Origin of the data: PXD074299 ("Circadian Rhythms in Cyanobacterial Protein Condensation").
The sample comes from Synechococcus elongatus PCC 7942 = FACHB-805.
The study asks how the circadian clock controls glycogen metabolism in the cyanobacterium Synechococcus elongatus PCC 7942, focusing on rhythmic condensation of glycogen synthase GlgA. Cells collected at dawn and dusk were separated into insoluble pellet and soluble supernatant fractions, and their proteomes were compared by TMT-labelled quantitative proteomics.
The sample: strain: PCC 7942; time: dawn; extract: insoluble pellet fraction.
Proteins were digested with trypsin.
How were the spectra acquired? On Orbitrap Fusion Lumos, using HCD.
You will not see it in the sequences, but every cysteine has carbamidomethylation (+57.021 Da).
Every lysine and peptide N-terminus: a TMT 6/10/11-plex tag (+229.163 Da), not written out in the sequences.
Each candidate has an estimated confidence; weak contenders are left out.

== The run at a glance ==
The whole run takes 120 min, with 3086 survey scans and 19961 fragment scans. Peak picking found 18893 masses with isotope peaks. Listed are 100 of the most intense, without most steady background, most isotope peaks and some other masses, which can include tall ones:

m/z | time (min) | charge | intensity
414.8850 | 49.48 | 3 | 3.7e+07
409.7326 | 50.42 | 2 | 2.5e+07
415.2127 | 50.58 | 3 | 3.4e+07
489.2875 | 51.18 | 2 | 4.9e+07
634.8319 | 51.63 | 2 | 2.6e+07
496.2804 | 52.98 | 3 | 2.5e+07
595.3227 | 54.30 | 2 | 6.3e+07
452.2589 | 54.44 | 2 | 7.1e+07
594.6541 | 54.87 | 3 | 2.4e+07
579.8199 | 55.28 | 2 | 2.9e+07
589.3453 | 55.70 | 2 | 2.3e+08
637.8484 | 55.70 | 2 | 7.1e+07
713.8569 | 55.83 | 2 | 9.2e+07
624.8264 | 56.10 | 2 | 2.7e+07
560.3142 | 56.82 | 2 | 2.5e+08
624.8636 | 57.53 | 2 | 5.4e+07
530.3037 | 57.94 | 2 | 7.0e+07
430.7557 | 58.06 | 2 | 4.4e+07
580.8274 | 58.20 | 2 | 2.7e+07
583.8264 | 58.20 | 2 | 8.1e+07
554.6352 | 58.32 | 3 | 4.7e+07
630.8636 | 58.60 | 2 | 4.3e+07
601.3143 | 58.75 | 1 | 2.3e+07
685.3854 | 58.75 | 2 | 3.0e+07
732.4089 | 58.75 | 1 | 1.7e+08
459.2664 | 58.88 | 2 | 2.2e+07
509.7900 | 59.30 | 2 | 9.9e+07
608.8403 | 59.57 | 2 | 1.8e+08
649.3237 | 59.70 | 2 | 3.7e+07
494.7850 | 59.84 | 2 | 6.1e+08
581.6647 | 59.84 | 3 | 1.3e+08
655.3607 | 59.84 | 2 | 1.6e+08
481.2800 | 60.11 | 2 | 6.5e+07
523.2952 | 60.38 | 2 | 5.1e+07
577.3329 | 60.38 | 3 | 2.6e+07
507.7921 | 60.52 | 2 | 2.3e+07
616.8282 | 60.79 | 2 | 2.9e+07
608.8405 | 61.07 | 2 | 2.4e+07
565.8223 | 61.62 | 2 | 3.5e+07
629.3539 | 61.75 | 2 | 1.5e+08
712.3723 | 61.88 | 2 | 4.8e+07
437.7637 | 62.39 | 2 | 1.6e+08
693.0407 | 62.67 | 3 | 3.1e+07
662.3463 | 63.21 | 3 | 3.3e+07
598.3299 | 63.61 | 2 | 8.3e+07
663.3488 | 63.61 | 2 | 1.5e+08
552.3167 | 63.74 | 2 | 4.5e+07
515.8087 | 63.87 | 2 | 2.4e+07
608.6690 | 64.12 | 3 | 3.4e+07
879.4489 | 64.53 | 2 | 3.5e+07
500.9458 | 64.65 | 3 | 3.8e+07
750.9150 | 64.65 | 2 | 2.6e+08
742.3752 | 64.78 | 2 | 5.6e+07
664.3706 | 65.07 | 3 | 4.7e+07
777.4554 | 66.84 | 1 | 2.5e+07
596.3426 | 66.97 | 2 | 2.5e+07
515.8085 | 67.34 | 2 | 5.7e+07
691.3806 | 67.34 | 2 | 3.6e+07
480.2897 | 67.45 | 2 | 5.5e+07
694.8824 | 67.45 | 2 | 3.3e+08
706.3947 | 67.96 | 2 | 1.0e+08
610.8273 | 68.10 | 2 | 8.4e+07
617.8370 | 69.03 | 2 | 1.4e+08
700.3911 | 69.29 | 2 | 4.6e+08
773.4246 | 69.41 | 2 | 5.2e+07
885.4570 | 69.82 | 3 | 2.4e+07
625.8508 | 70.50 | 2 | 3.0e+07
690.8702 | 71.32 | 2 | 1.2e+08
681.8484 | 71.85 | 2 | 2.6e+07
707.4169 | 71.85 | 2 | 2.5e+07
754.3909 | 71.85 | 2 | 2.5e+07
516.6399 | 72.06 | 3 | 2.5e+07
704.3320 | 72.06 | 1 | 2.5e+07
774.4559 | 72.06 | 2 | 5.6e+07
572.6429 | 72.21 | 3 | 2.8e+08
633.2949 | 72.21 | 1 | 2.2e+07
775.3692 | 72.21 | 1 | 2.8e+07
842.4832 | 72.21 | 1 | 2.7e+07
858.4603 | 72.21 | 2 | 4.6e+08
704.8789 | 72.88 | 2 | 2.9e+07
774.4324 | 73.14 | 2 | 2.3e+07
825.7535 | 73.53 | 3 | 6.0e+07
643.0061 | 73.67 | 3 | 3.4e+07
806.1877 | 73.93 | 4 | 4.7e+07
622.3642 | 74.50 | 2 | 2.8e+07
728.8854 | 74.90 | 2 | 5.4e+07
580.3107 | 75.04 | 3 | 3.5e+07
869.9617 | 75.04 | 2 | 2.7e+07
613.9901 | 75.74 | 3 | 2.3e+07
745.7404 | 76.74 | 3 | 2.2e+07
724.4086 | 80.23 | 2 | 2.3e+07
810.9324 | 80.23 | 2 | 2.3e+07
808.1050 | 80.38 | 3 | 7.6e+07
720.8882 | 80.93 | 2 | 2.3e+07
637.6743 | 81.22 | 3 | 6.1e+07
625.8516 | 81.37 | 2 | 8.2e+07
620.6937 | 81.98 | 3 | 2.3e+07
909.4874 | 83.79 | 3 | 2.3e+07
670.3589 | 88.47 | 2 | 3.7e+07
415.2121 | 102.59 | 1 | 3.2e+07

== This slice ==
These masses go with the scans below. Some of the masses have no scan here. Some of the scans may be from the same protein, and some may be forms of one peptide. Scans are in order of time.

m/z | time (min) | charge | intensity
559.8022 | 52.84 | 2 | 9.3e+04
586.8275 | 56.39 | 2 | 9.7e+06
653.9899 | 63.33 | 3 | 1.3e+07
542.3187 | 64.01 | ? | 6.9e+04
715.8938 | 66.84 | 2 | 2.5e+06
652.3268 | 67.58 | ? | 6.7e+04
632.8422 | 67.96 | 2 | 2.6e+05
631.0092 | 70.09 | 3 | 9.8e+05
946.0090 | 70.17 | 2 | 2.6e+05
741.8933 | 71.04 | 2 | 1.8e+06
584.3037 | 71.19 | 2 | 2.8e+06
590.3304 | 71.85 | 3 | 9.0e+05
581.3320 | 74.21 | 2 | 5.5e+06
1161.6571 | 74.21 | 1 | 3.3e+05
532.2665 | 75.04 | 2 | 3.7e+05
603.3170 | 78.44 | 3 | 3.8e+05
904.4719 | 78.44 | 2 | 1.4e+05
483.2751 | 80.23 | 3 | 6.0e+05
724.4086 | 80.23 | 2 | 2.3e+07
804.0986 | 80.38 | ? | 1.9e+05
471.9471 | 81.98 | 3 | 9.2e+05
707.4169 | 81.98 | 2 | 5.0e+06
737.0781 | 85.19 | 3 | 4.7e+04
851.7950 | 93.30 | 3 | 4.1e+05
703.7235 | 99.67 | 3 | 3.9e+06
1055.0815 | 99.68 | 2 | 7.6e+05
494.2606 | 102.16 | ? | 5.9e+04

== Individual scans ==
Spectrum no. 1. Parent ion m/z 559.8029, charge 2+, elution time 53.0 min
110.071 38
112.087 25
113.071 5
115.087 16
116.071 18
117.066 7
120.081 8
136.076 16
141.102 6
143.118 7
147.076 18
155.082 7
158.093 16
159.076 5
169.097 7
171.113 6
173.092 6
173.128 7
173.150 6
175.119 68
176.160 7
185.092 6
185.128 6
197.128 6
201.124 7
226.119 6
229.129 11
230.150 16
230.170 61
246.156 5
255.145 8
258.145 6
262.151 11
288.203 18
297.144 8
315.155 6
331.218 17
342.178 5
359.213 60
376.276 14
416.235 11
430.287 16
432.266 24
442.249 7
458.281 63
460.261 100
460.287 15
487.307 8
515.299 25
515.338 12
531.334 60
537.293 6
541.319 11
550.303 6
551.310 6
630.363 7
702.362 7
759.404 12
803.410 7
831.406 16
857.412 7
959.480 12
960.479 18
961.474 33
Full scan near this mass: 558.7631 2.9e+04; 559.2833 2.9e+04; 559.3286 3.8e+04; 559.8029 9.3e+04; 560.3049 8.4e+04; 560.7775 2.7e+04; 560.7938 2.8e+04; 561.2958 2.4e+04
Peak annotations:
ion	m/z
y1 +R	175.119
y2 +L	288.203
b1 +T	331.218
b2 +E	460.261
b4 +NQ	702.362
b5 +E	831.406
y1-NH3	158.093
b2-H2O	442.249
a2	432.266
a5	803.410
imm(R-NH3)	112.087
intact tag	230.170
Top hit: TENQELR (confidence 90%)
Protein: Uncharacterized protein (Synpcc7942_0157, Q31RY0)

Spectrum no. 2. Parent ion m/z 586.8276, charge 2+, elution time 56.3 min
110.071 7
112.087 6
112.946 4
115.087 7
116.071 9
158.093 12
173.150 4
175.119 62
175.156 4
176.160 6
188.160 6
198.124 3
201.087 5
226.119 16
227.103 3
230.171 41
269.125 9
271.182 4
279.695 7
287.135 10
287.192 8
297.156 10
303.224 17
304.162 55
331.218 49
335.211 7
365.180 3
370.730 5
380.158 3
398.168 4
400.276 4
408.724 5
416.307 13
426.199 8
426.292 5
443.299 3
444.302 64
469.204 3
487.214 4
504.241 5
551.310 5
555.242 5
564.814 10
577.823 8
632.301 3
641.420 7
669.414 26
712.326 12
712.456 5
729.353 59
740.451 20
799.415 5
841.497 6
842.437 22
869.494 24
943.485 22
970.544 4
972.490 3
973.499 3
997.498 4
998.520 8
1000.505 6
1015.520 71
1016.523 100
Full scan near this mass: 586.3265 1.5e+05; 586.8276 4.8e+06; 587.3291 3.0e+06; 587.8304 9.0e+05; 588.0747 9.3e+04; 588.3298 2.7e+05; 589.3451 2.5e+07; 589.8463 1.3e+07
Peak annotations:
ion	m/z
y1 +R	175.119
y2 +E	304.162
y4 +AE	504.241
y5 +Q	632.301
y6 +P	729.353
y6(2+)	365.180
y7 +L	842.437
b1 +T	331.218
b2 +L	444.302
b4 +PQ	669.414
b5 +A	740.451
b6 +E	869.494
y1-NH3	158.093
y2-NH3	287.135
y4-NH3	487.214
y6-NH3	712.326
b2-H2O	426.292
a1	303.224
a2	416.307
a4	641.420
a5	712.456
a6	841.497
p-H2O(2+)	577.823
internal PQ-CO	198.124
internal AE	201.087
internal PQ	226.119
internal PQA	297.156
internal PQAE	426.199
internal PQAEE	555.242
imm(R-NH3)	112.087
intact tag	230.171
Top hit: TLPQAEER (confidence 99%)
Protein: Glutathione reductase (Synpcc7942_0842, Q31PZ6)

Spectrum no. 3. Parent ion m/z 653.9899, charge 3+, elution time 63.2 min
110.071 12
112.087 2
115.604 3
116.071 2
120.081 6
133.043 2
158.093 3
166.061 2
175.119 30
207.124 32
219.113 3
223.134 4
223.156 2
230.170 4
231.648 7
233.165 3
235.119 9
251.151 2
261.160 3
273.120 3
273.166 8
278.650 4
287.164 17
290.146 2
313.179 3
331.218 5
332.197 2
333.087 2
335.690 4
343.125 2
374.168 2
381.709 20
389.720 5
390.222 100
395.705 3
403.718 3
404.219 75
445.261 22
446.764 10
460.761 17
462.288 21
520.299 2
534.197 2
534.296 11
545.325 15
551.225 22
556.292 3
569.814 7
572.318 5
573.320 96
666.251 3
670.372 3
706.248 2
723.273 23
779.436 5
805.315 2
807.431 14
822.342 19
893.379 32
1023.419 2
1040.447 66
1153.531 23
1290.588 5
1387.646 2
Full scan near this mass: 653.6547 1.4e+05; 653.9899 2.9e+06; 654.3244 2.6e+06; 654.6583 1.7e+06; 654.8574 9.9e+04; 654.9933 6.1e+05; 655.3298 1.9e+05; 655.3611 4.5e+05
Peak annotations:
ion	m/z
y1 +R	175.119
y2 +D	290.146
y4 +CT	551.225
y5 +D	666.251
y6 +G	723.273
y7 +V	822.342
y8 +A	893.379
y9 +F	1040.447
y10 +I	1153.531
y11 +H	1290.588
y12 +P	1387.646
b1 +T	331.218
b2 +N	445.261
b3 +Q	573.320
b4 +P	670.372
b5 +H	807.431
b5(2+)	404.219
b6(2+) +I	460.761
b7(2+) +F	534.296
b8(2+) +A	569.814
y1-NH3	158.093
y2-NH3	273.120
y3-NH3	374.168
y4-NH3	534.197
y6-NH3	706.248
y7-NH3	805.315
y9-NH3	1023.419
b3-NH3	556.292
b5-NH3(2+)	395.705
a3	545.325
a5	779.436
internal PH-CO	207.124
internal FA	219.113
internal HI-CO	223.156
internal IF-CO	233.165
internal PH	235.119
internal HI	251.151
internal IF	261.160
internal IFA	332.197
internal GDC	333.087
imm(H)	110.071
imm(R-NH3)	112.087
imm(F)	120.081
imm(C(cam))	133.043
intact tag	230.170
Top hit: TNQPHIFAVGDCTDR (confidence 99%)
Protein: Glutathione reductase (Synpcc7942_0842, Q31PZ6)

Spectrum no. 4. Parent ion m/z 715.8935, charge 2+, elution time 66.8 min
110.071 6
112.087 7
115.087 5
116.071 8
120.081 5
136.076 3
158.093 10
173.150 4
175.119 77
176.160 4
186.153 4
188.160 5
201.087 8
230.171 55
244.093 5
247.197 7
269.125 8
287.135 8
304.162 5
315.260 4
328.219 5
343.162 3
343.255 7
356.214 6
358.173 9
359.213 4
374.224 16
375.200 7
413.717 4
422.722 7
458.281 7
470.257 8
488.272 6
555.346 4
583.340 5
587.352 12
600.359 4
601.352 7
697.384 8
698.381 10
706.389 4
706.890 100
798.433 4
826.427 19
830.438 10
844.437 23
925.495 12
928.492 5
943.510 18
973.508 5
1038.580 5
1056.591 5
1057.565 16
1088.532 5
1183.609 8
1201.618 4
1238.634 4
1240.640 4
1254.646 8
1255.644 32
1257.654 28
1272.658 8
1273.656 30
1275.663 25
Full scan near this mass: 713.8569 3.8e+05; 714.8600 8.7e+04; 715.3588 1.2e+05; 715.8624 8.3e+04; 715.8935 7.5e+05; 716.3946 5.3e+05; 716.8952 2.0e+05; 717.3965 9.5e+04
Peak annotations:
ion	m/z
y1 +R	175.119
y9	973.508
y10 +D	1088.532
b1 +L	343.255
b2 +D	458.281
b6	928.492
y1-NH3	158.093
a1	315.260
p-H2O(2+)	706.890
internal DNL	343.162
imm(R-NH3)	112.087
intact tag	230.171
Top hit: LDNLENVSAAR (confidence 90%)
Protein: Nuclease SbcCD subunit C (Synpcc7942_2009, Q31LN0)

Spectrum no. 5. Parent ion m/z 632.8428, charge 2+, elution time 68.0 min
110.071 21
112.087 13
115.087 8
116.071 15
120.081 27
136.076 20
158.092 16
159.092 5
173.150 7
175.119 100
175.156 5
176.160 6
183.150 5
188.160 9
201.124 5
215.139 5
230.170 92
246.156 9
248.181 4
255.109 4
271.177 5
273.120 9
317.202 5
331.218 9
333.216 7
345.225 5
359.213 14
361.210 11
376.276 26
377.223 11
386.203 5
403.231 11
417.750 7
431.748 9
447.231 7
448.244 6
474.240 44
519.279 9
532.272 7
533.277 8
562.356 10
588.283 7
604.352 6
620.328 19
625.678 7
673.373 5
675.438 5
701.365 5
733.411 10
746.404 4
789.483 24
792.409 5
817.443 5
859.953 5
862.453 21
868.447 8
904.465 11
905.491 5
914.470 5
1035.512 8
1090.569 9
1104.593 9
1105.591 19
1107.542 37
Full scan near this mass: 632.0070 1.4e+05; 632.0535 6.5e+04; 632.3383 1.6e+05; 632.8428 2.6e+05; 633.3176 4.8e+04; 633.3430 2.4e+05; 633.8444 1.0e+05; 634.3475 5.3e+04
Peak annotations:
ion	m/z
y1 +R	175.119
y3 +LD	403.231
y4 +E	532.272
y6 +TL	746.404
y7 +A	817.443
y8 +S	904.465
b1 +M	361.210
b2 +S	448.244
b3 +A	519.279
b4 +T	620.328
b5 +L	733.411
b6 +E	862.453
b8 +LD	1090.569
y1-NH3	158.092
y2-NH3	273.120
y3-NH3	386.203
a1	333.216
imm(R-NH3)	112.087
intact tag	230.170
Top hit: MSATLELDR (confidence 99%)
Protein: DUF1611 domain-containing protein (Synpcc7942_2372, Q31KL7)

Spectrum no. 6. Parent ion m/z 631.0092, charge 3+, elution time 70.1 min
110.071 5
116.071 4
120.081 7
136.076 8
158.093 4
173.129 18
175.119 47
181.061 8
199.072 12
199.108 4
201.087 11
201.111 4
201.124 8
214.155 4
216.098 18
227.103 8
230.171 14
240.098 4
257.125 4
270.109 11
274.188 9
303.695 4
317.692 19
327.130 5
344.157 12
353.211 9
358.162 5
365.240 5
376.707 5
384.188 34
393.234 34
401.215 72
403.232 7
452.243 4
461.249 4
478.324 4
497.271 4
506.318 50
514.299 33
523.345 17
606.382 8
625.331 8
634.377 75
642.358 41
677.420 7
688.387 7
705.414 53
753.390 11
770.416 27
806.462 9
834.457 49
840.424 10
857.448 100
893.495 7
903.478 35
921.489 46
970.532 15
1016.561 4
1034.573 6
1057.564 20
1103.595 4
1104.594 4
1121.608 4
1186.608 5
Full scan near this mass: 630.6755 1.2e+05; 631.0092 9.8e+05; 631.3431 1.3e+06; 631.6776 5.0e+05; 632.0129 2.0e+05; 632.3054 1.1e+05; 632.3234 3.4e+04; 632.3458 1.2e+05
Peak annotations:
ion	m/z
y1 +R	175.119
y3 +PE	401.215
y3(2+)	201.111
y4 +L	514.299
y5 +Q	642.358
y6 +Q	770.416
y7 +S	857.448
y8 +I	970.532
y9 +S	1057.564
y10 +E	1186.608
b1 +Y	393.234
b2 +L	506.318
b3 +Q	634.377
b4 +A	705.414
b5 +E	834.457
b6 +S	921.489
b7 +I	1034.573
b8 +S	1121.608
y1-NH3	158.093
y3-NH3	384.188
y4-NH3	497.271
y6-NH3	753.390
y6-H2O(2+)	376.707
y7-NH3	840.424
b4-NH3	688.387
b6-H2O	903.478
b7-H2O	1016.561
b8-H2O	1103.595
a1	365.240
a2	478.324
a3	606.382
a4	677.420
a5	806.462
a6	893.495
p-NH3(3+)	625.331
internal SI-CO	173.129
internal PE-CO	199.108
internal AE	201.087
internal SI	201.124
internal SQ	216.098
internal PE	227.103
internal QQ	257.125
internal SQQ	344.157
imm(Y)	136.076
intact tag	230.171
b8-H2O 13C	1104.594
Top hit: YLQAESISQQLPER (confidence 99%)
Protein: Nuclease SbcCD subunit C (Synpcc7942_2009, Q31LN0)

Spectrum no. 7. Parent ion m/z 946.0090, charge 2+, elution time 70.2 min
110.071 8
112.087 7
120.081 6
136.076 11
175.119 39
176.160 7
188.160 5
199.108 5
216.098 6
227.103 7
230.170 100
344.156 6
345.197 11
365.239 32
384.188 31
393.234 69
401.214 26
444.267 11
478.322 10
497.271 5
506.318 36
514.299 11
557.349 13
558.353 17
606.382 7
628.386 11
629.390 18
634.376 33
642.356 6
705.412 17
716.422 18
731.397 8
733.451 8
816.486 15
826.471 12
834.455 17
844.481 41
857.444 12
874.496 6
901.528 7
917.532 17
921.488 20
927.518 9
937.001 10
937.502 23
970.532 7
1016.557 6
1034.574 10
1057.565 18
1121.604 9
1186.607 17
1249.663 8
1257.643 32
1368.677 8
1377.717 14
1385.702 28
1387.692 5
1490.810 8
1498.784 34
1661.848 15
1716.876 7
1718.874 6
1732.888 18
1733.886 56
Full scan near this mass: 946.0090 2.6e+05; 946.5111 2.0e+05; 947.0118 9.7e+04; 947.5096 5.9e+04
The same neutral mass as scan 6, at another charge and at about the same time. Shared peaks include that scan's y1, y3, y4, y5, y7, y8, y9 and y10.
Peak annotations:
ion	m/z
y1 +R	175.119
y3 +PE	401.214
y4 +L	514.299
y5 +Q	642.356
y7 +SQ	857.444
y8 +I	970.532
y9 +S	1057.565
y10 +E	1186.607
y11 +A	1257.643
y12 +Q	1385.702
y13 +L	1498.784
b1 +Y	393.234
b2 +L	506.318
b3 +Q	634.376
b4 +A	705.412
b5 +E	834.455
b6 +S	921.488
b7 +I	1034.574
b8 +S	1121.604
b9 +Q	1249.663
b10 +Q	1377.717
b11 +L	1490.810
y3-NH3	384.188
y4-NH3	497.271
y12-NH3	1368.677
b7-H2O	1016.557
a1	365.239
a2	478.322
a3	606.382
p-H2O(2+)	937.001
p-NH3(2+)	937.502
internal PE-CO	199.108
internal SQ	216.098
internal PE	227.103
internal SQQ	344.156
imm(R-NH3)	112.087
imm(Y)	136.076
intact tag	230.170
Top hit: YLQAESISQQLPER (confidence 99%)
Protein: Nuclease SbcCD subunit C (Synpcc7942_2009, Q31LN0)

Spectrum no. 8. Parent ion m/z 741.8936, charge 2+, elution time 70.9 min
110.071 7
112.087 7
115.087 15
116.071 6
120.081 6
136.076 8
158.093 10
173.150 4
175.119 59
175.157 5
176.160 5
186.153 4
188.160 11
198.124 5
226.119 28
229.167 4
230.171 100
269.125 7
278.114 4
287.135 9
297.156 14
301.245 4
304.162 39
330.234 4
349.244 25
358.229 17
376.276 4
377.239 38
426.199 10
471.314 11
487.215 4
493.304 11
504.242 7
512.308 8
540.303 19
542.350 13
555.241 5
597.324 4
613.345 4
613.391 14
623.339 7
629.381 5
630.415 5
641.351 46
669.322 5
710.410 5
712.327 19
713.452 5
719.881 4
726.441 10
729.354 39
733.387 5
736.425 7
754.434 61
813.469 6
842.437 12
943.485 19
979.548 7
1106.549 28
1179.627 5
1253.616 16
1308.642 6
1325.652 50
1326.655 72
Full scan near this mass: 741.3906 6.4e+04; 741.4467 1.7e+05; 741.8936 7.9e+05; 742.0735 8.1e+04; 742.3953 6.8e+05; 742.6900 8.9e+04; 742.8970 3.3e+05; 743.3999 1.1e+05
Against scan 2, the neutral mass is about 310.13 Da heavier. Shared peaks include that scan's y1, y2, y4, y6 and y7. Shifted by that mass: scan 2's b1 to 641.351 (b3 here), b2 to 754.434 (b4 here), b4 to 979.548 (b6 here), b6 to 1179.627 (b8 here).
Peak annotations:
ion	m/z
y1 +R	175.119
y2 +E	304.162
y4 +AE	504.242
y6 +PQ	729.354
y7 +L	842.437
y8 +T	943.485
y9 +Y	1106.549
b1 +F	377.239
b2 +Y	540.303
b3 +T	641.351
b4 +L	754.434
b6 +PQ	979.548
b8 +AE	1179.627
y1-NH3	158.093
y2-NH3	287.135
y4-NH3	487.215
y6-NH3	712.327
b3-H2O	623.339
b4-H2O	736.425
a1	349.244
a2	512.308
a4	726.441
p-NH3(2+)	733.387
internal PQ-CO	198.124
internal PQ	226.119
internal PQA	297.156
internal PQAE	426.199
internal PQAEE	555.241
imm(R-NH3)	112.087
imm(F)	120.081
imm(Y)	136.076
intact tag	230.171
Top hit: FYTLPQAEER (confidence 99%)
Protein: Glutathione reductase (Synpcc7942_0842, Q31PZ6)

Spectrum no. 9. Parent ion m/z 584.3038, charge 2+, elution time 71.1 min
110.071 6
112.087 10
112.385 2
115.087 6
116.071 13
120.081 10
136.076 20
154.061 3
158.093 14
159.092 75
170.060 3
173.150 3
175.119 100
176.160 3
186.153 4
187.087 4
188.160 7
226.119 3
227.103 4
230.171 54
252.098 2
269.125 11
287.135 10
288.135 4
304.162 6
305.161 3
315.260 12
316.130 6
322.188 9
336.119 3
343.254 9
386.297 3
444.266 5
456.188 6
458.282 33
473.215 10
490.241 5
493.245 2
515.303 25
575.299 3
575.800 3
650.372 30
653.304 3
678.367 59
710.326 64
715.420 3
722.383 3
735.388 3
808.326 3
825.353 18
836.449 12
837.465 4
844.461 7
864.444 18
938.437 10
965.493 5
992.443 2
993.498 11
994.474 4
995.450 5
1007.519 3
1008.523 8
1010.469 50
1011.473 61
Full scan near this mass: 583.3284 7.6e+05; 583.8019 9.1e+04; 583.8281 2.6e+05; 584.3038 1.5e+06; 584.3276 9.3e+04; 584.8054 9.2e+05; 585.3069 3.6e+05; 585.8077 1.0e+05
Peak annotations:
ion	m/z
y1 +R	175.119
y2 +E	304.162
y3 +W	490.241
y4 +Y	653.304
y5 +G	710.326
y6 +D	825.353
b1 +L	343.254
b2 +D	458.282
b3 +G	515.303
b4 +Y	678.367
b5 +W	864.444
b6 +E	993.498
y1-NH3	158.093
y2-NH3	287.135
y3-NH3	473.215
y6-NH3	808.326
a1	315.260
a4	650.372
a5	836.449
a6	965.493
p-H2O(2+)	575.299
internal WE-CO	288.135
internal WE	316.130
internal DGY	336.119
imm(R-NH3)	112.087
imm(Y)	136.076
imm(W)	159.092
intact tag	230.171
y2 13C	305.161
p-H2O(2+) 13C	575.800
a5 13C	837.465
Top hit: LDGYWER (confidence 99%)
Protein: Inositol-1-monophosphatase (Synpcc7942_2582, Q31K07)

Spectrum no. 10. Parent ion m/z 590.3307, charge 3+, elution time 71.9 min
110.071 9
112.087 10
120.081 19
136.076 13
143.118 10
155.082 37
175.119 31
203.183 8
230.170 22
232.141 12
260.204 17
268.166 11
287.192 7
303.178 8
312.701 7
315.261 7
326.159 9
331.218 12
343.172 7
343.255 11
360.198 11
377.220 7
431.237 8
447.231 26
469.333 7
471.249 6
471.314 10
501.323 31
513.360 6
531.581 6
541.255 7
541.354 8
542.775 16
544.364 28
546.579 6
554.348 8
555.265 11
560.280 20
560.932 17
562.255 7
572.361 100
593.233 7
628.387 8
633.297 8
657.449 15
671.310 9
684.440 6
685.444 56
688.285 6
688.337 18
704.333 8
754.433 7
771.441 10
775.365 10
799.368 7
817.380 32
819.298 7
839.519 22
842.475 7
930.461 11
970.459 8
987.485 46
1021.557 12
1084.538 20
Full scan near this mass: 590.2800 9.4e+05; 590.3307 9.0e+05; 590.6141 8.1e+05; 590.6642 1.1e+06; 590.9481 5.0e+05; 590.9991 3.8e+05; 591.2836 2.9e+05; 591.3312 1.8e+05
Peak annotations:
ion	m/z
y1 +R	175.119
y2 +Q	303.178
y3 +Q	431.237
y4 +E	560.280
y5 +Q	688.337
y6 +E	817.380
y7 +L	930.461
y8 +G	987.485
y9 +P	1084.538
y9(2+)	542.775
b1 +L	343.255
b3 +TG	501.323
b4 +A	572.361
b5 +L	685.444
b7 +PG	839.519
y5-NH3	671.310
y6-H2O	799.368
y8-NH3	970.459
b4-H2O	554.348
a1	315.261
a4	544.364
a5	657.449
internal PG	155.082
internal LPG	268.166
imm(R-NH3)	112.087
intact tag	230.170
Top hit: LTGALPGLEQEQQR (confidence 99%)
Protein: Nuclease SbcCD subunit C (Synpcc7942_2009, Q31LN0)

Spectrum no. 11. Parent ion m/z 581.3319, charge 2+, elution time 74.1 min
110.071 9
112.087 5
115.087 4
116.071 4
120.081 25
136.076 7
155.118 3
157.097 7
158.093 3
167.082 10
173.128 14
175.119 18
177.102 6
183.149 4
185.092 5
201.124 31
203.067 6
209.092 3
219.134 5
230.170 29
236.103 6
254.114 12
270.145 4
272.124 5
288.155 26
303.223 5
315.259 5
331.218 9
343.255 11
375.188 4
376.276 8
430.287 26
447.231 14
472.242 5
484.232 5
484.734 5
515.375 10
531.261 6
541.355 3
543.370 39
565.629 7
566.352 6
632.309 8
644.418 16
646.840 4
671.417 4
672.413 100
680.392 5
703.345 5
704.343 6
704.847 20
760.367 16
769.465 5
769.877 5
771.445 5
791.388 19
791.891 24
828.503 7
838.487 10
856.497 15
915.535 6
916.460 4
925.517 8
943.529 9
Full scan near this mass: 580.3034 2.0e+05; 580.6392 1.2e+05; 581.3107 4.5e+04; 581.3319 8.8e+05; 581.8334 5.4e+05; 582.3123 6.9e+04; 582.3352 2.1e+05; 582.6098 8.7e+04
Peak annotations:
ion	m/z
y2 +LS	219.134
b1 +L	343.255
b2 +S	430.287
b3 +I	543.370
b4 +E	672.413
b5 +P	769.465
b6 +S	856.497
b7 +S	943.529
y2-H2O	201.124
y3-H2O	288.155
y4-H2O	375.188
y5-H2O	472.242
b6-H2O	838.487
b7-H2O	925.517
a1	315.259
a3	515.375
a4	644.418
a6	828.503
a7	915.535
internal PS-CO	157.097
internal PS-H2O	167.082
internal PS	185.092
internal PSS-H2O	254.114
internal PSS	272.124
intact tag	230.170
Top hit: LSIEPSSLS (confidence 99%)
Protein: Uncharacterized protein (Synpcc7942_1281, Q31NQ8)

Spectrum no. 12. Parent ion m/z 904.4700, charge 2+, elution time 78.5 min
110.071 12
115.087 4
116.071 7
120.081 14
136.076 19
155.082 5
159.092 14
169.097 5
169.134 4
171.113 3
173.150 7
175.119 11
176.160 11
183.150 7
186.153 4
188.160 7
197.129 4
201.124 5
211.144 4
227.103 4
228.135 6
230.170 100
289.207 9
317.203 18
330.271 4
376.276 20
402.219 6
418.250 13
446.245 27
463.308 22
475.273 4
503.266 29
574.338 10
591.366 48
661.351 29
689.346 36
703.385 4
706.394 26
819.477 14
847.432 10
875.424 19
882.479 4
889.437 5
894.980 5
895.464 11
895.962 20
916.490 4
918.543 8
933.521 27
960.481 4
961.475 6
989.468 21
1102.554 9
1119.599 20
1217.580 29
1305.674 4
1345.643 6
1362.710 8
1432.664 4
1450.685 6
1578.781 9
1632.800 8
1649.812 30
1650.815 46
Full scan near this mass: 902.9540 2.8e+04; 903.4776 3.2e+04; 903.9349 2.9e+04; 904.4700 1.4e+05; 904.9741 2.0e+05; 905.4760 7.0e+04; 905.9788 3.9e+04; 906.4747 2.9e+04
Peak annotations:
ion	m/z
y1 +K	376.276
y2 +S	463.308
y3 +Q	591.366
y4 +D	706.394
y5 +L	819.477
y6 +N	933.521
y7 +W	1119.599
y8 +W	1305.674
y9 +G	1362.710
b1 +S	317.203
b2 +E	446.245
b3 +G	503.266
b4 +W	689.346
b5 +W	875.424
b6 +N	989.468
b7 +L	1102.554
b8 +D	1217.580
b9 +Q	1345.643
b10 +S	1432.664
y3-NH3	574.338
y6-NH3	916.490
a1	289.207
a2	418.250
a3	475.273
a4	661.351
a5	847.432
a6	961.475
p-H2O(2+)	895.464
p-NH3(2+)	895.962
internal NL	228.135
imm(W)	159.092
intact tag	230.170
Top hit: SEGWWNLDQSK (confidence 99%)
Protein: Protease (Synpcc7942_0481, Q31R06)

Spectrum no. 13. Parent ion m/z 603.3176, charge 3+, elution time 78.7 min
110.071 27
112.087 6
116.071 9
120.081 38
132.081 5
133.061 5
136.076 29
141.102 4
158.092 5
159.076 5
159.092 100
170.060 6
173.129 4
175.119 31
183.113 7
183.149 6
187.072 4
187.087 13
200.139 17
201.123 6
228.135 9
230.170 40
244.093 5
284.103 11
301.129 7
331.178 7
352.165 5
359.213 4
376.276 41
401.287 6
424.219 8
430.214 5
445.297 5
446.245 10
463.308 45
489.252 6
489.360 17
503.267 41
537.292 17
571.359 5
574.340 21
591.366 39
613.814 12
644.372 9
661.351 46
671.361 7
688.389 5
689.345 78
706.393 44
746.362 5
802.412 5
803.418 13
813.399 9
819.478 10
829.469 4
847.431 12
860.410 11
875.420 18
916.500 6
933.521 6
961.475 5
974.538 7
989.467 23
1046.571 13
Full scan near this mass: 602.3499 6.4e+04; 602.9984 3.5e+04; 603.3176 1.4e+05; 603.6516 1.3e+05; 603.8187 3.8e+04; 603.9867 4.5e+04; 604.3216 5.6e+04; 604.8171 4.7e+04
The same neutral mass as scan 12, at another charge and at about the same time. Recurring here: scan 12's b5, b6, y1, y2, y3, y4, y5 and y6.
Peak annotations:
ion	m/z
y1 +K	376.276
y2 +S	463.308
y3 +Q	591.366
y4 +D	706.393
y5 +L	819.478
y6 +N	933.521
b2 +SE	446.245
b3 +G	503.267
b4 +W	689.345
b5 +W	875.420
b6 +N	989.467
y2-H2O	445.297
y3-NH3	574.340
y4-H2O	688.389
y6-NH3	916.500
a4	661.351
a5	847.431
a6	961.475
internal EG-CO	159.076
internal EG	187.072
internal NL-CO	200.139
internal NL	228.135
internal DQ	244.093
internal WN	301.129
imm(W)	159.092
intact tag	230.170
Top hit: SEGWWNLDQSK (confidence 99%)
Protein: Protease (Synpcc7942_0481, Q31R06)

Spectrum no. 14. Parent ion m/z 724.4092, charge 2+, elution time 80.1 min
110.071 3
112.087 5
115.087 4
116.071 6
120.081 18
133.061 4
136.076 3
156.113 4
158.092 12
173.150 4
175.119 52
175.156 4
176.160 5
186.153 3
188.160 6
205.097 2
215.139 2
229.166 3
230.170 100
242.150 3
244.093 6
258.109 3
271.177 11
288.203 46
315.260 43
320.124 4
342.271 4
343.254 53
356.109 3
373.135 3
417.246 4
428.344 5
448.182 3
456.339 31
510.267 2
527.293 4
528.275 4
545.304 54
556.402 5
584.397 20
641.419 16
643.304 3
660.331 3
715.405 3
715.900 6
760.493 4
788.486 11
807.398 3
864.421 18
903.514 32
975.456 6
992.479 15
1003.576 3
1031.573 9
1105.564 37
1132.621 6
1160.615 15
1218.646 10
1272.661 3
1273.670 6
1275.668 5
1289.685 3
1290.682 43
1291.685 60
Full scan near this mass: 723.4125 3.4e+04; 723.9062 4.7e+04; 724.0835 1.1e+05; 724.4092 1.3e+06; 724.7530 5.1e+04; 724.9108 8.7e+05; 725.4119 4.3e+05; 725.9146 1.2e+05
Peak annotations:
ion	m/z
y1 +R	175.119
y2 +L	288.203
y3 +E	417.246
y4 +Q	545.304
y5 +D	660.331
y6 +F	807.398
y7 +G	864.421
y8 +Q	992.479
y9 +L	1105.564
b1 +I	343.254
b2 +L	456.339
b3 +Q	584.397
b4 +G	641.419
b5 +F	788.486
b6 +D	903.514
b7 +Q	1031.573
b8 +E	1160.615
y1-NH3	158.092
y2-NH3	271.177
y4-H2O	527.293
y4-NH3	528.275
y5-NH3	643.304
y8-NH3	975.456
a1	315.260
a2	428.344
a3	556.402
a5	760.493
a7	1003.576
a8	1132.621
p-H2O(2+)	715.405
p-NH3(2+)	715.900
internal GF	205.097
internal LQ	242.150
internal DQ	244.093
internal QE	258.109
internal GFD	320.124
internal DQE	373.135
internal QGFD	448.182
imm(R-NH3)	112.087
imm(F)	120.081
intact tag	230.170
Top hit: ILQGFDQELR (confidence 99%)
Protein: Glutathione reductase (Synpcc7942_0842, Q31PZ6)

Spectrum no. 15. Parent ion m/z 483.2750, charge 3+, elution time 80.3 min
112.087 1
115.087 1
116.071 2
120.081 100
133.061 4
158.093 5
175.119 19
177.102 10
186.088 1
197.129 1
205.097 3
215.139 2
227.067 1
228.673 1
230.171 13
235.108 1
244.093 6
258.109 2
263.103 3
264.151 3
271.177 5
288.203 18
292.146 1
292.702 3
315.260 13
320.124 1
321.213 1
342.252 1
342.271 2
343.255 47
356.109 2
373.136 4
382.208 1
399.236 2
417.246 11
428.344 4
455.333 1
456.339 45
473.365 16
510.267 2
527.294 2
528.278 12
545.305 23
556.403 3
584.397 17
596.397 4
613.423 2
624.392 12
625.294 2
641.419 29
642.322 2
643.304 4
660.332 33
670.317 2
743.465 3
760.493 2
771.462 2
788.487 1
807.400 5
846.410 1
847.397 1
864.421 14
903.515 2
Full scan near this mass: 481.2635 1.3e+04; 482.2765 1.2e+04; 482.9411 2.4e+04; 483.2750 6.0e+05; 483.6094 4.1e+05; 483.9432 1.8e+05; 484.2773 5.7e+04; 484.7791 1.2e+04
Same neutral mass as scan 14, at another charge and at about the same time. The peaks in common include scan 14's b6, y1, y2, y3, y4, y5, y6 and y7.
Peak annotations:
ion	m/z
y1 +R	175.119
y2 +L	288.203
y3 +E	417.246
y4 +Q	545.305
y5 +D	660.332
y6 +F	807.400
y7 +G	864.421
b1 +I	343.255
b2 +L	456.339
b3 +Q	584.397
b4 +G	641.419
b5 +F	788.487
b6 +D	903.515
y1-NH3	158.093
y2-NH3	271.177
y3-H2O	399.236
y4-H2O	527.294
y4-NH3	528.278
y4-H2O(2+)	264.151
y5-H2O	642.322
y5-NH3	643.304
y7-H2O	846.410
y7-NH3	847.397
b4-NH3	624.392
b5-NH3	771.462
a1	315.260
a2	428.344
a3	556.403
a4	613.423
a5	760.493
internal GF-CO	177.102
internal QG	186.088
internal GF	205.097
internal FD-CO	235.108
internal DQ	244.093
internal QE	258.109
internal FD	263.103
internal GFD	320.124
internal DQE	373.136
imm(R-NH3)	112.087
imm(F)	120.081
intact tag	230.171
Top hit: ILQGFDQELR (confidence 99%)
Protein: Glutathione reductase (Synpcc7942_0842, Q31PZ6)

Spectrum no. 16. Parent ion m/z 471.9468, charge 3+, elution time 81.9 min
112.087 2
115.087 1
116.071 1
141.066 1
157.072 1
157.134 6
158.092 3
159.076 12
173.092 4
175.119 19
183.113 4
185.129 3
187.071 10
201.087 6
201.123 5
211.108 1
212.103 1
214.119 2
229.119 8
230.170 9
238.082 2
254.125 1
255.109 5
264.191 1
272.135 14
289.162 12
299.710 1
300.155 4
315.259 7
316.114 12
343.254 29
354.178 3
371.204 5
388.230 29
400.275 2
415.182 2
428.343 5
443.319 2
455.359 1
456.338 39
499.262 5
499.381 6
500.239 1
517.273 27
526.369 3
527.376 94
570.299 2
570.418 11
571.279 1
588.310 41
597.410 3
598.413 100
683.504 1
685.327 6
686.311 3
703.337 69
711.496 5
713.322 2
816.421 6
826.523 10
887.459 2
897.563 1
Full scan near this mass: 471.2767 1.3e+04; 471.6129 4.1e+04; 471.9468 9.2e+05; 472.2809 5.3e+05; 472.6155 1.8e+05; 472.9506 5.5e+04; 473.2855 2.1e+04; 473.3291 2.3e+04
Peak annotations:
ion	m/z
y1 +R	175.119
y2 +N	289.162
y3 +V	388.230
y4 +E	517.273
y5 +A	588.310
y6 +D	703.337
y7 +I	816.421
y8 +A	887.459
b1 +L	343.254
b2 +I	456.338
b3 +A	527.376
b4 +A	598.413
b5 +I	711.496
b6 +D	826.523
b7 +A	897.563
y1-NH3	158.092
y2-NH3	272.135
y3-NH3	371.204
y4-H2O	499.262
y5-H2O	570.299
y5-NH3	571.279
y6-H2O	685.327
y6-NH3	686.311
a1	315.259
a2	428.343
a3	499.381
a4	570.418
a5	683.504
internal IA-CO	157.134
internal DA-CO	159.076
internal AE-CO	173.092
internal IA	185.129
internal DA	187.071
internal AE	201.087
internal ID-CO	201.123
internal VN	214.119
internal ID	229.119
internal AID	300.155
internal DAE	316.114
internal DAEV	415.182
imm(R-NH3)	112.087
intact tag	230.170
Top hit: LIAAIDAEVNR (confidence 99%)
Protein: Glutathione reductase (Synpcc7942_0842, Q31PZ6)

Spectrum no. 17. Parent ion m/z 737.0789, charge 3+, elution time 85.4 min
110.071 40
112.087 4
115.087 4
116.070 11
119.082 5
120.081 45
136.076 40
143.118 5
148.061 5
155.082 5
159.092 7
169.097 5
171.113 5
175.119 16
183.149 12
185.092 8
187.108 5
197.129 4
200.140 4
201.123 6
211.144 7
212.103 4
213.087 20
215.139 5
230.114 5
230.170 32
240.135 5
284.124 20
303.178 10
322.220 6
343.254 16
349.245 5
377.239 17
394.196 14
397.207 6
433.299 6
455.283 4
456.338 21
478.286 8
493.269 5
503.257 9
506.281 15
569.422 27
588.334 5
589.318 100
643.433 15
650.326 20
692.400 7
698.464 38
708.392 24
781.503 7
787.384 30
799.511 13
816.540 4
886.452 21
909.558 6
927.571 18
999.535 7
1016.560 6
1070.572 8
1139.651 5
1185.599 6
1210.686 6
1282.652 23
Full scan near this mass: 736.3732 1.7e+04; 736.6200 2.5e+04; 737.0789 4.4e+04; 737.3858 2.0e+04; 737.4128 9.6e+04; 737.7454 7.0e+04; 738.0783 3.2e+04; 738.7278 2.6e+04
Peak annotations:
ion	m/z
y1 +R	175.119
y2 +Q	303.178
y4 +AE	503.257
y5 +F	650.326
y6 +H	787.384
y6(2+)	394.196
y7 +V	886.452
y8 +I	999.535
y9 +A	1070.572
y10 +D	1185.599
y11 +P	1282.652
b1 +L	343.254
b2 +L	456.338
b3 +L	569.422
b4 +E	698.464
b5 +T	799.511
b6 +Q	927.571
b8 +PD	1139.651
b9 +A	1210.686
b5-H2O	781.503
b6-H2O	909.558
internal PD-CO	185.092
internal TQ-H2O	212.103
internal PD	213.087
internal TQ	230.114
internal PDA	284.124
internal PDAI	397.207
imm(H)	110.071
imm(R-NH3)	112.087
imm(F)	120.081
intact tag	230.170
Top hit: LLLETQPDAIVHFAEQR (confidence 99%)
Protein: SqdB (sqdB, Q54734)

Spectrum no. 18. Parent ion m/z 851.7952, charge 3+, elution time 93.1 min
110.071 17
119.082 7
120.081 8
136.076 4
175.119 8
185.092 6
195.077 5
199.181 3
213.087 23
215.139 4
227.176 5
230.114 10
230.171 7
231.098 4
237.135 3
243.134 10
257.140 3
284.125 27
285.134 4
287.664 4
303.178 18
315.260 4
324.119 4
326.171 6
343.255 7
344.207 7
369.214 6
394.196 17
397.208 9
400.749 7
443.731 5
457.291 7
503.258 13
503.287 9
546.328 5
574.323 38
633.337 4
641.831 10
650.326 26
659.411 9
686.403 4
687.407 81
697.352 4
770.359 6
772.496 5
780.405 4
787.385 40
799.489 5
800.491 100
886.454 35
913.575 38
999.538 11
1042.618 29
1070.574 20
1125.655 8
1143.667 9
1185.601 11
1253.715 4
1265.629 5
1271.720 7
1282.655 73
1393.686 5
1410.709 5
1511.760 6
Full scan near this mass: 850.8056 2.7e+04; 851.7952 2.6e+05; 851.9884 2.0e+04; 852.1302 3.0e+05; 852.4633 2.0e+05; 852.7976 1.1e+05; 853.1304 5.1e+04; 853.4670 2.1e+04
Against scan 17, this peptide measures about 344.15 Da heavier. Shared peaks include that scan's y5, y6, y6(2+), y7, y8, y9, y10 and y11. Moved by the same mass: scan 17's b2 to 800.491 (b5 here), b3 to 913.575 (b6 here), b4 to 1042.618 (b7 here), b5 to 1143.667 (b8 here), b6 to 1271.720 (b9 here).
Peak annotations:
ion	m/z
y1 +R	175.119
y2 +Q	303.178
y4 +AE	503.258
y5 +F	650.326
y6 +H	787.385
y6(2+)	394.196
y7 +V	886.454
y7(2+)	443.731
y8 +I	999.538
y9 +A	1070.574
y10 +D	1185.601
y11 +P	1282.655
y11(2+)	641.831
y12 +Q	1410.709
y13 +T	1511.760
b1 +L	343.255
b2 +C	503.287
b3 +A	574.323
b4 +L	687.407
b5 +L	800.491
b6 +L	913.575
b7 +E	1042.618
b8 +T	1143.667
b9 +Q	1271.720
y6-NH3	770.359
y11-NH3	1265.629
y12-NH3	1393.686
y12-NH3(2+)	697.352
b8-H2O	1125.655
b9-H2O	1253.715
a1	315.260
a3	546.328
a4	659.411
a5	772.496
internal PD-CO	185.092
internal LL-CO	199.181
internal PD	213.087
internal LE-CO	215.139
internal LL	227.176
internal TQ	230.114
internal ET	231.098
internal VH	237.135
internal LE	243.134
internal HF-CO	257.140
internal PDA	284.125
internal HF	285.134
internal PDAI	397.208
internal PDAIVH	633.337
imm(H)	110.071
imm(F)	120.081
intact tag	230.171
Top hit: LCALLLETQPDAIVHFAEQR (confidence 99%)
Protein: SqdB (sqdB, Q54734)

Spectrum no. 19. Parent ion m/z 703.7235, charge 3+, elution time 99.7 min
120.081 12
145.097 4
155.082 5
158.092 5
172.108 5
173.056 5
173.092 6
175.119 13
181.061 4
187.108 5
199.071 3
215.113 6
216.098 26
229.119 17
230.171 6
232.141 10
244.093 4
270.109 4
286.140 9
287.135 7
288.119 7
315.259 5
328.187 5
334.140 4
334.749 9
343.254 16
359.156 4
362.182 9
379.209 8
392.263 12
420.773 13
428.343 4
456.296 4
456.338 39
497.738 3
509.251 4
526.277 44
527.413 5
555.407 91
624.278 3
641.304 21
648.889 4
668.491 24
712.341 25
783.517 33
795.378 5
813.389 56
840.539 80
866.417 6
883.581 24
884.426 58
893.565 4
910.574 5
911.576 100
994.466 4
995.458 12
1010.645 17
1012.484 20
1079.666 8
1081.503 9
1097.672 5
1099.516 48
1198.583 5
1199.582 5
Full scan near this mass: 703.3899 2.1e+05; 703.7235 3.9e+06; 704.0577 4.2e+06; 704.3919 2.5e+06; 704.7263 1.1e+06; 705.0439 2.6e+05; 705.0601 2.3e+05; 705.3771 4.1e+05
Peak annotations:
ion	m/z
y1 +R	175.119
y2 +G	232.141
y3 +F	379.209
y4 +F	526.277
y5 +D	641.304
y6 +A	712.341
y7 +T	813.389
y8 +A	884.426
y9 +Q	1012.484
y10 +S	1099.516
y11 +V	1198.583
b1 +L	343.254
b2 +L	456.338
b3 +V	555.407
b4 +L	668.491
b5 +N(+0.98)	783.517
b6 +G	840.539
b7 +A	911.576
b8 +V	1010.645
b9 +S	1097.672
y1-NH3	158.092
y2-NH3	215.113
y3-NH3	362.182
y4-NH3	509.251
y5-NH3	624.278
y7-H2O	795.378
y8-H2O	866.417
y9-H2O	994.466
y9-NH3	995.458
y9-H2O(2+)	497.738
y10-H2O	1081.503
b7-H2O	893.565
b9-H2O	1079.666
a1	315.259
a2	428.343
a3	527.413
a7	883.581
internal AT-CO	145.097
internal AT-H2O	155.082
internal N(+0.98)G	173.056
internal AT	173.092
internal VS	187.108
internal SQ	216.098
internal LN(+0.98)	229.119
internal N(+0.98)GA	244.093
internal TAD-H2O	270.109
internal LN(+0.98)G	286.140
internal SQA	287.135
internal TAD	288.119
internal VLN(+0.98)	328.187
internal ADF	334.140
internal ATAD	359.156
imm(F)	120.081
intact tag	230.171
y11 13C	1199.582
Top hit: LLVLN(+0.98)GAVSQATADFFGR (confidence 99%)
Protein: Uncharacterized protein (Synpcc7942_1281, Q31NQ8)

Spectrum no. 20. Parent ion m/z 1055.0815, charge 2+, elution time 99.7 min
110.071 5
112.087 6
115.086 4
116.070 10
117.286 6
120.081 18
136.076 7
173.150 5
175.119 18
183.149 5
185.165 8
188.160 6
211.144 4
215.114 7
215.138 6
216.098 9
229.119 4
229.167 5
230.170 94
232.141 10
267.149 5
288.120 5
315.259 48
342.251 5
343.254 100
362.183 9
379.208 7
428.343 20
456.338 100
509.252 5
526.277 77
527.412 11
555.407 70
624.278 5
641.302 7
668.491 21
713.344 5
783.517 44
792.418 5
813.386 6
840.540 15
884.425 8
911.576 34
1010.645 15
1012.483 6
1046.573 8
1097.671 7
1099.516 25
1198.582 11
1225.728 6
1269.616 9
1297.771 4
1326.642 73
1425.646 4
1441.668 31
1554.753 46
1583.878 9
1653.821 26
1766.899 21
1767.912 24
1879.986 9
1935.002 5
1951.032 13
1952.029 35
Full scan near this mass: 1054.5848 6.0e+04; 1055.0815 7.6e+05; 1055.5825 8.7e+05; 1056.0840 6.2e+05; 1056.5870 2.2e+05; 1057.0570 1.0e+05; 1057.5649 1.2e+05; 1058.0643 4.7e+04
Same neutral mass as scan 19, at another charge and at about the same time. Shared peaks include that scan's y3, y4, y5, y7, y8, y9, y10 and y11.
Peak annotations:
ion	m/z
y1 +R	175.119
y2 +G	232.141
y3 +F	379.208
y4 +F	526.277
y5 +D	641.302
y7 +TA	813.386
y8 +A	884.425
y9 +Q	1012.483
y10 +S	1099.516
y11 +V	1198.582
y12 +A	1269.616
y13 +G	1326.642
y14 +N(+0.98)	1441.668
y15 +L	1554.753
y16 +V	1653.821
y17 +L	1766.899
b1 +L	343.254
b2 +L	456.338
b3 +V	555.407
b4 +L	668.491
b5 +N(+0.98)	783.517
b6 +G	840.540
b7 +A	911.576
b8 +V	1010.645
b9 +S	1097.671
b10 +Q	1225.728
b14	1583.878
y2-NH3	215.114
y3-NH3	362.183
y4-NH3	509.252
y5-NH3	624.278
a1	315.259
a2	428.343
a3	527.412
p-NH3(2+)	1046.573
internal SQ	216.098
internal LN(+0.98)	229.119
internal TAD	288.120
imm(R-NH3)	112.087
imm(F)	120.081
intact tag	230.170
y17 13C	1767.912
Top hit: LLVLN(+0.98)GAVSQATADFFGR (confidence 99%)
Protein: Uncharacterized protein (Synpcc7942_1281, Q31NQ8)

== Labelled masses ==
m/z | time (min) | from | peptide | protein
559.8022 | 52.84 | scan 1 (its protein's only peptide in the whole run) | TENQELR | Uncharacterized protein (Q31RY0) (rests on one peptide)
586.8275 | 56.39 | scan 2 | TLPQAEER | Glutathione reductase (Q31PZ6)
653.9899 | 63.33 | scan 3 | TNQPHIFAVGDCTDR | Glutathione reductase (Q31PZ6)
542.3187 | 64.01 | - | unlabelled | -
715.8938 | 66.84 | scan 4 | LDNLENVSAAR | Nuclease SbcCD subunit C (Q31LN0)
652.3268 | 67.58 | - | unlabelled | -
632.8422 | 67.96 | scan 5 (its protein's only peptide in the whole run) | MSATLELDR | DUF1611 domain-containing protein (Q31KL7) (rests on one peptide)
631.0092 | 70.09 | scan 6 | YLQAESISQQLPER | Nuclease SbcCD subunit C (Q31LN0)
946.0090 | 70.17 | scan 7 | YLQAESISQQLPER | Nuclease SbcCD subunit C (Q31LN0)
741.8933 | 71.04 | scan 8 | FYTLPQAEER | Glutathione reductase (Q31PZ6)
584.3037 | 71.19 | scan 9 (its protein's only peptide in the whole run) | LDGYWER | Inositol-1-monophosphatase (Q31K07) (rests on one peptide)
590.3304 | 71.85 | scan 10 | LTGALPGLEQEQQR | Nuclease SbcCD subunit C (Q31LN0)
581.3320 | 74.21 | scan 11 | LSIEPSSLS | Uncharacterized protein (Q31NQ8)
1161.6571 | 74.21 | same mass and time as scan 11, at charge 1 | LSIEPSSLS | Uncharacterized protein (Q31NQ8)
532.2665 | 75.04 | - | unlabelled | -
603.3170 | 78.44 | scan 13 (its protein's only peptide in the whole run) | SEGWWNLDQSK | Protease (Q31R06) (rests on one peptide)
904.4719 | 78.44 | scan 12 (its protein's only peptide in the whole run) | SEGWWNLDQSK | Protease (Q31R06) (rests on one peptide)
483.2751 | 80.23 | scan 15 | ILQGFDQELR | Glutathione reductase (Q31PZ6)
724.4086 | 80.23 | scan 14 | ILQGFDQELR | Glutathione reductase (Q31PZ6)
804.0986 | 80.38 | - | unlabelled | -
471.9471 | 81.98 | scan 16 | LIAAIDAEVNR | Glutathione reductase (Q31PZ6)
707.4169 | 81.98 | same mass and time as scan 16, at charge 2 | LIAAIDAEVNR | Glutathione reductase (Q31PZ6)
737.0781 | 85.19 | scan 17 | LLLETQPDAIVHFAEQR | sqdB
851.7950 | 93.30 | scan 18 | LCALLLETQPDAIVHFAEQR | sqdB
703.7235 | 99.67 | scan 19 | LLVLN(+0.98)GAVSQATADFFGR | Uncharacterized protein (Q31NQ8)
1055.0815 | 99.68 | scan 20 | LLVLN(+0.98)GAVSQATADFFGR | Uncharacterized protein (Q31NQ8)
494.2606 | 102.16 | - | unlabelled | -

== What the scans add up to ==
- Scans 2, 3, 8, 14, 15 and 16: 5 peptides of Glutathione reductase (Synpcc7942_0842, Q31PZ6). These scans cover residues 83-93, 201-210, 290-304 and 375-384 of its 446 residues.
- Scans 4, 6, 7 and 10: 3 peptides of Nuclease SbcCD subunit C (Synpcc7942_2009, Q31LN0). These scans cover residues 107-117, 668-681 and 734-747 of its 922 residues.
- Scans 11, 19 and 20: 2 peptides of Uncharacterized protein (Synpcc7942_1281, Q31NQ8). These scans cover residues 204-230 of its 230 residues.
- Scans 17 and 18: 2 peptides of SqdB (sqdB, Q54734). These scans cover residues 82-101 of its 402 residues.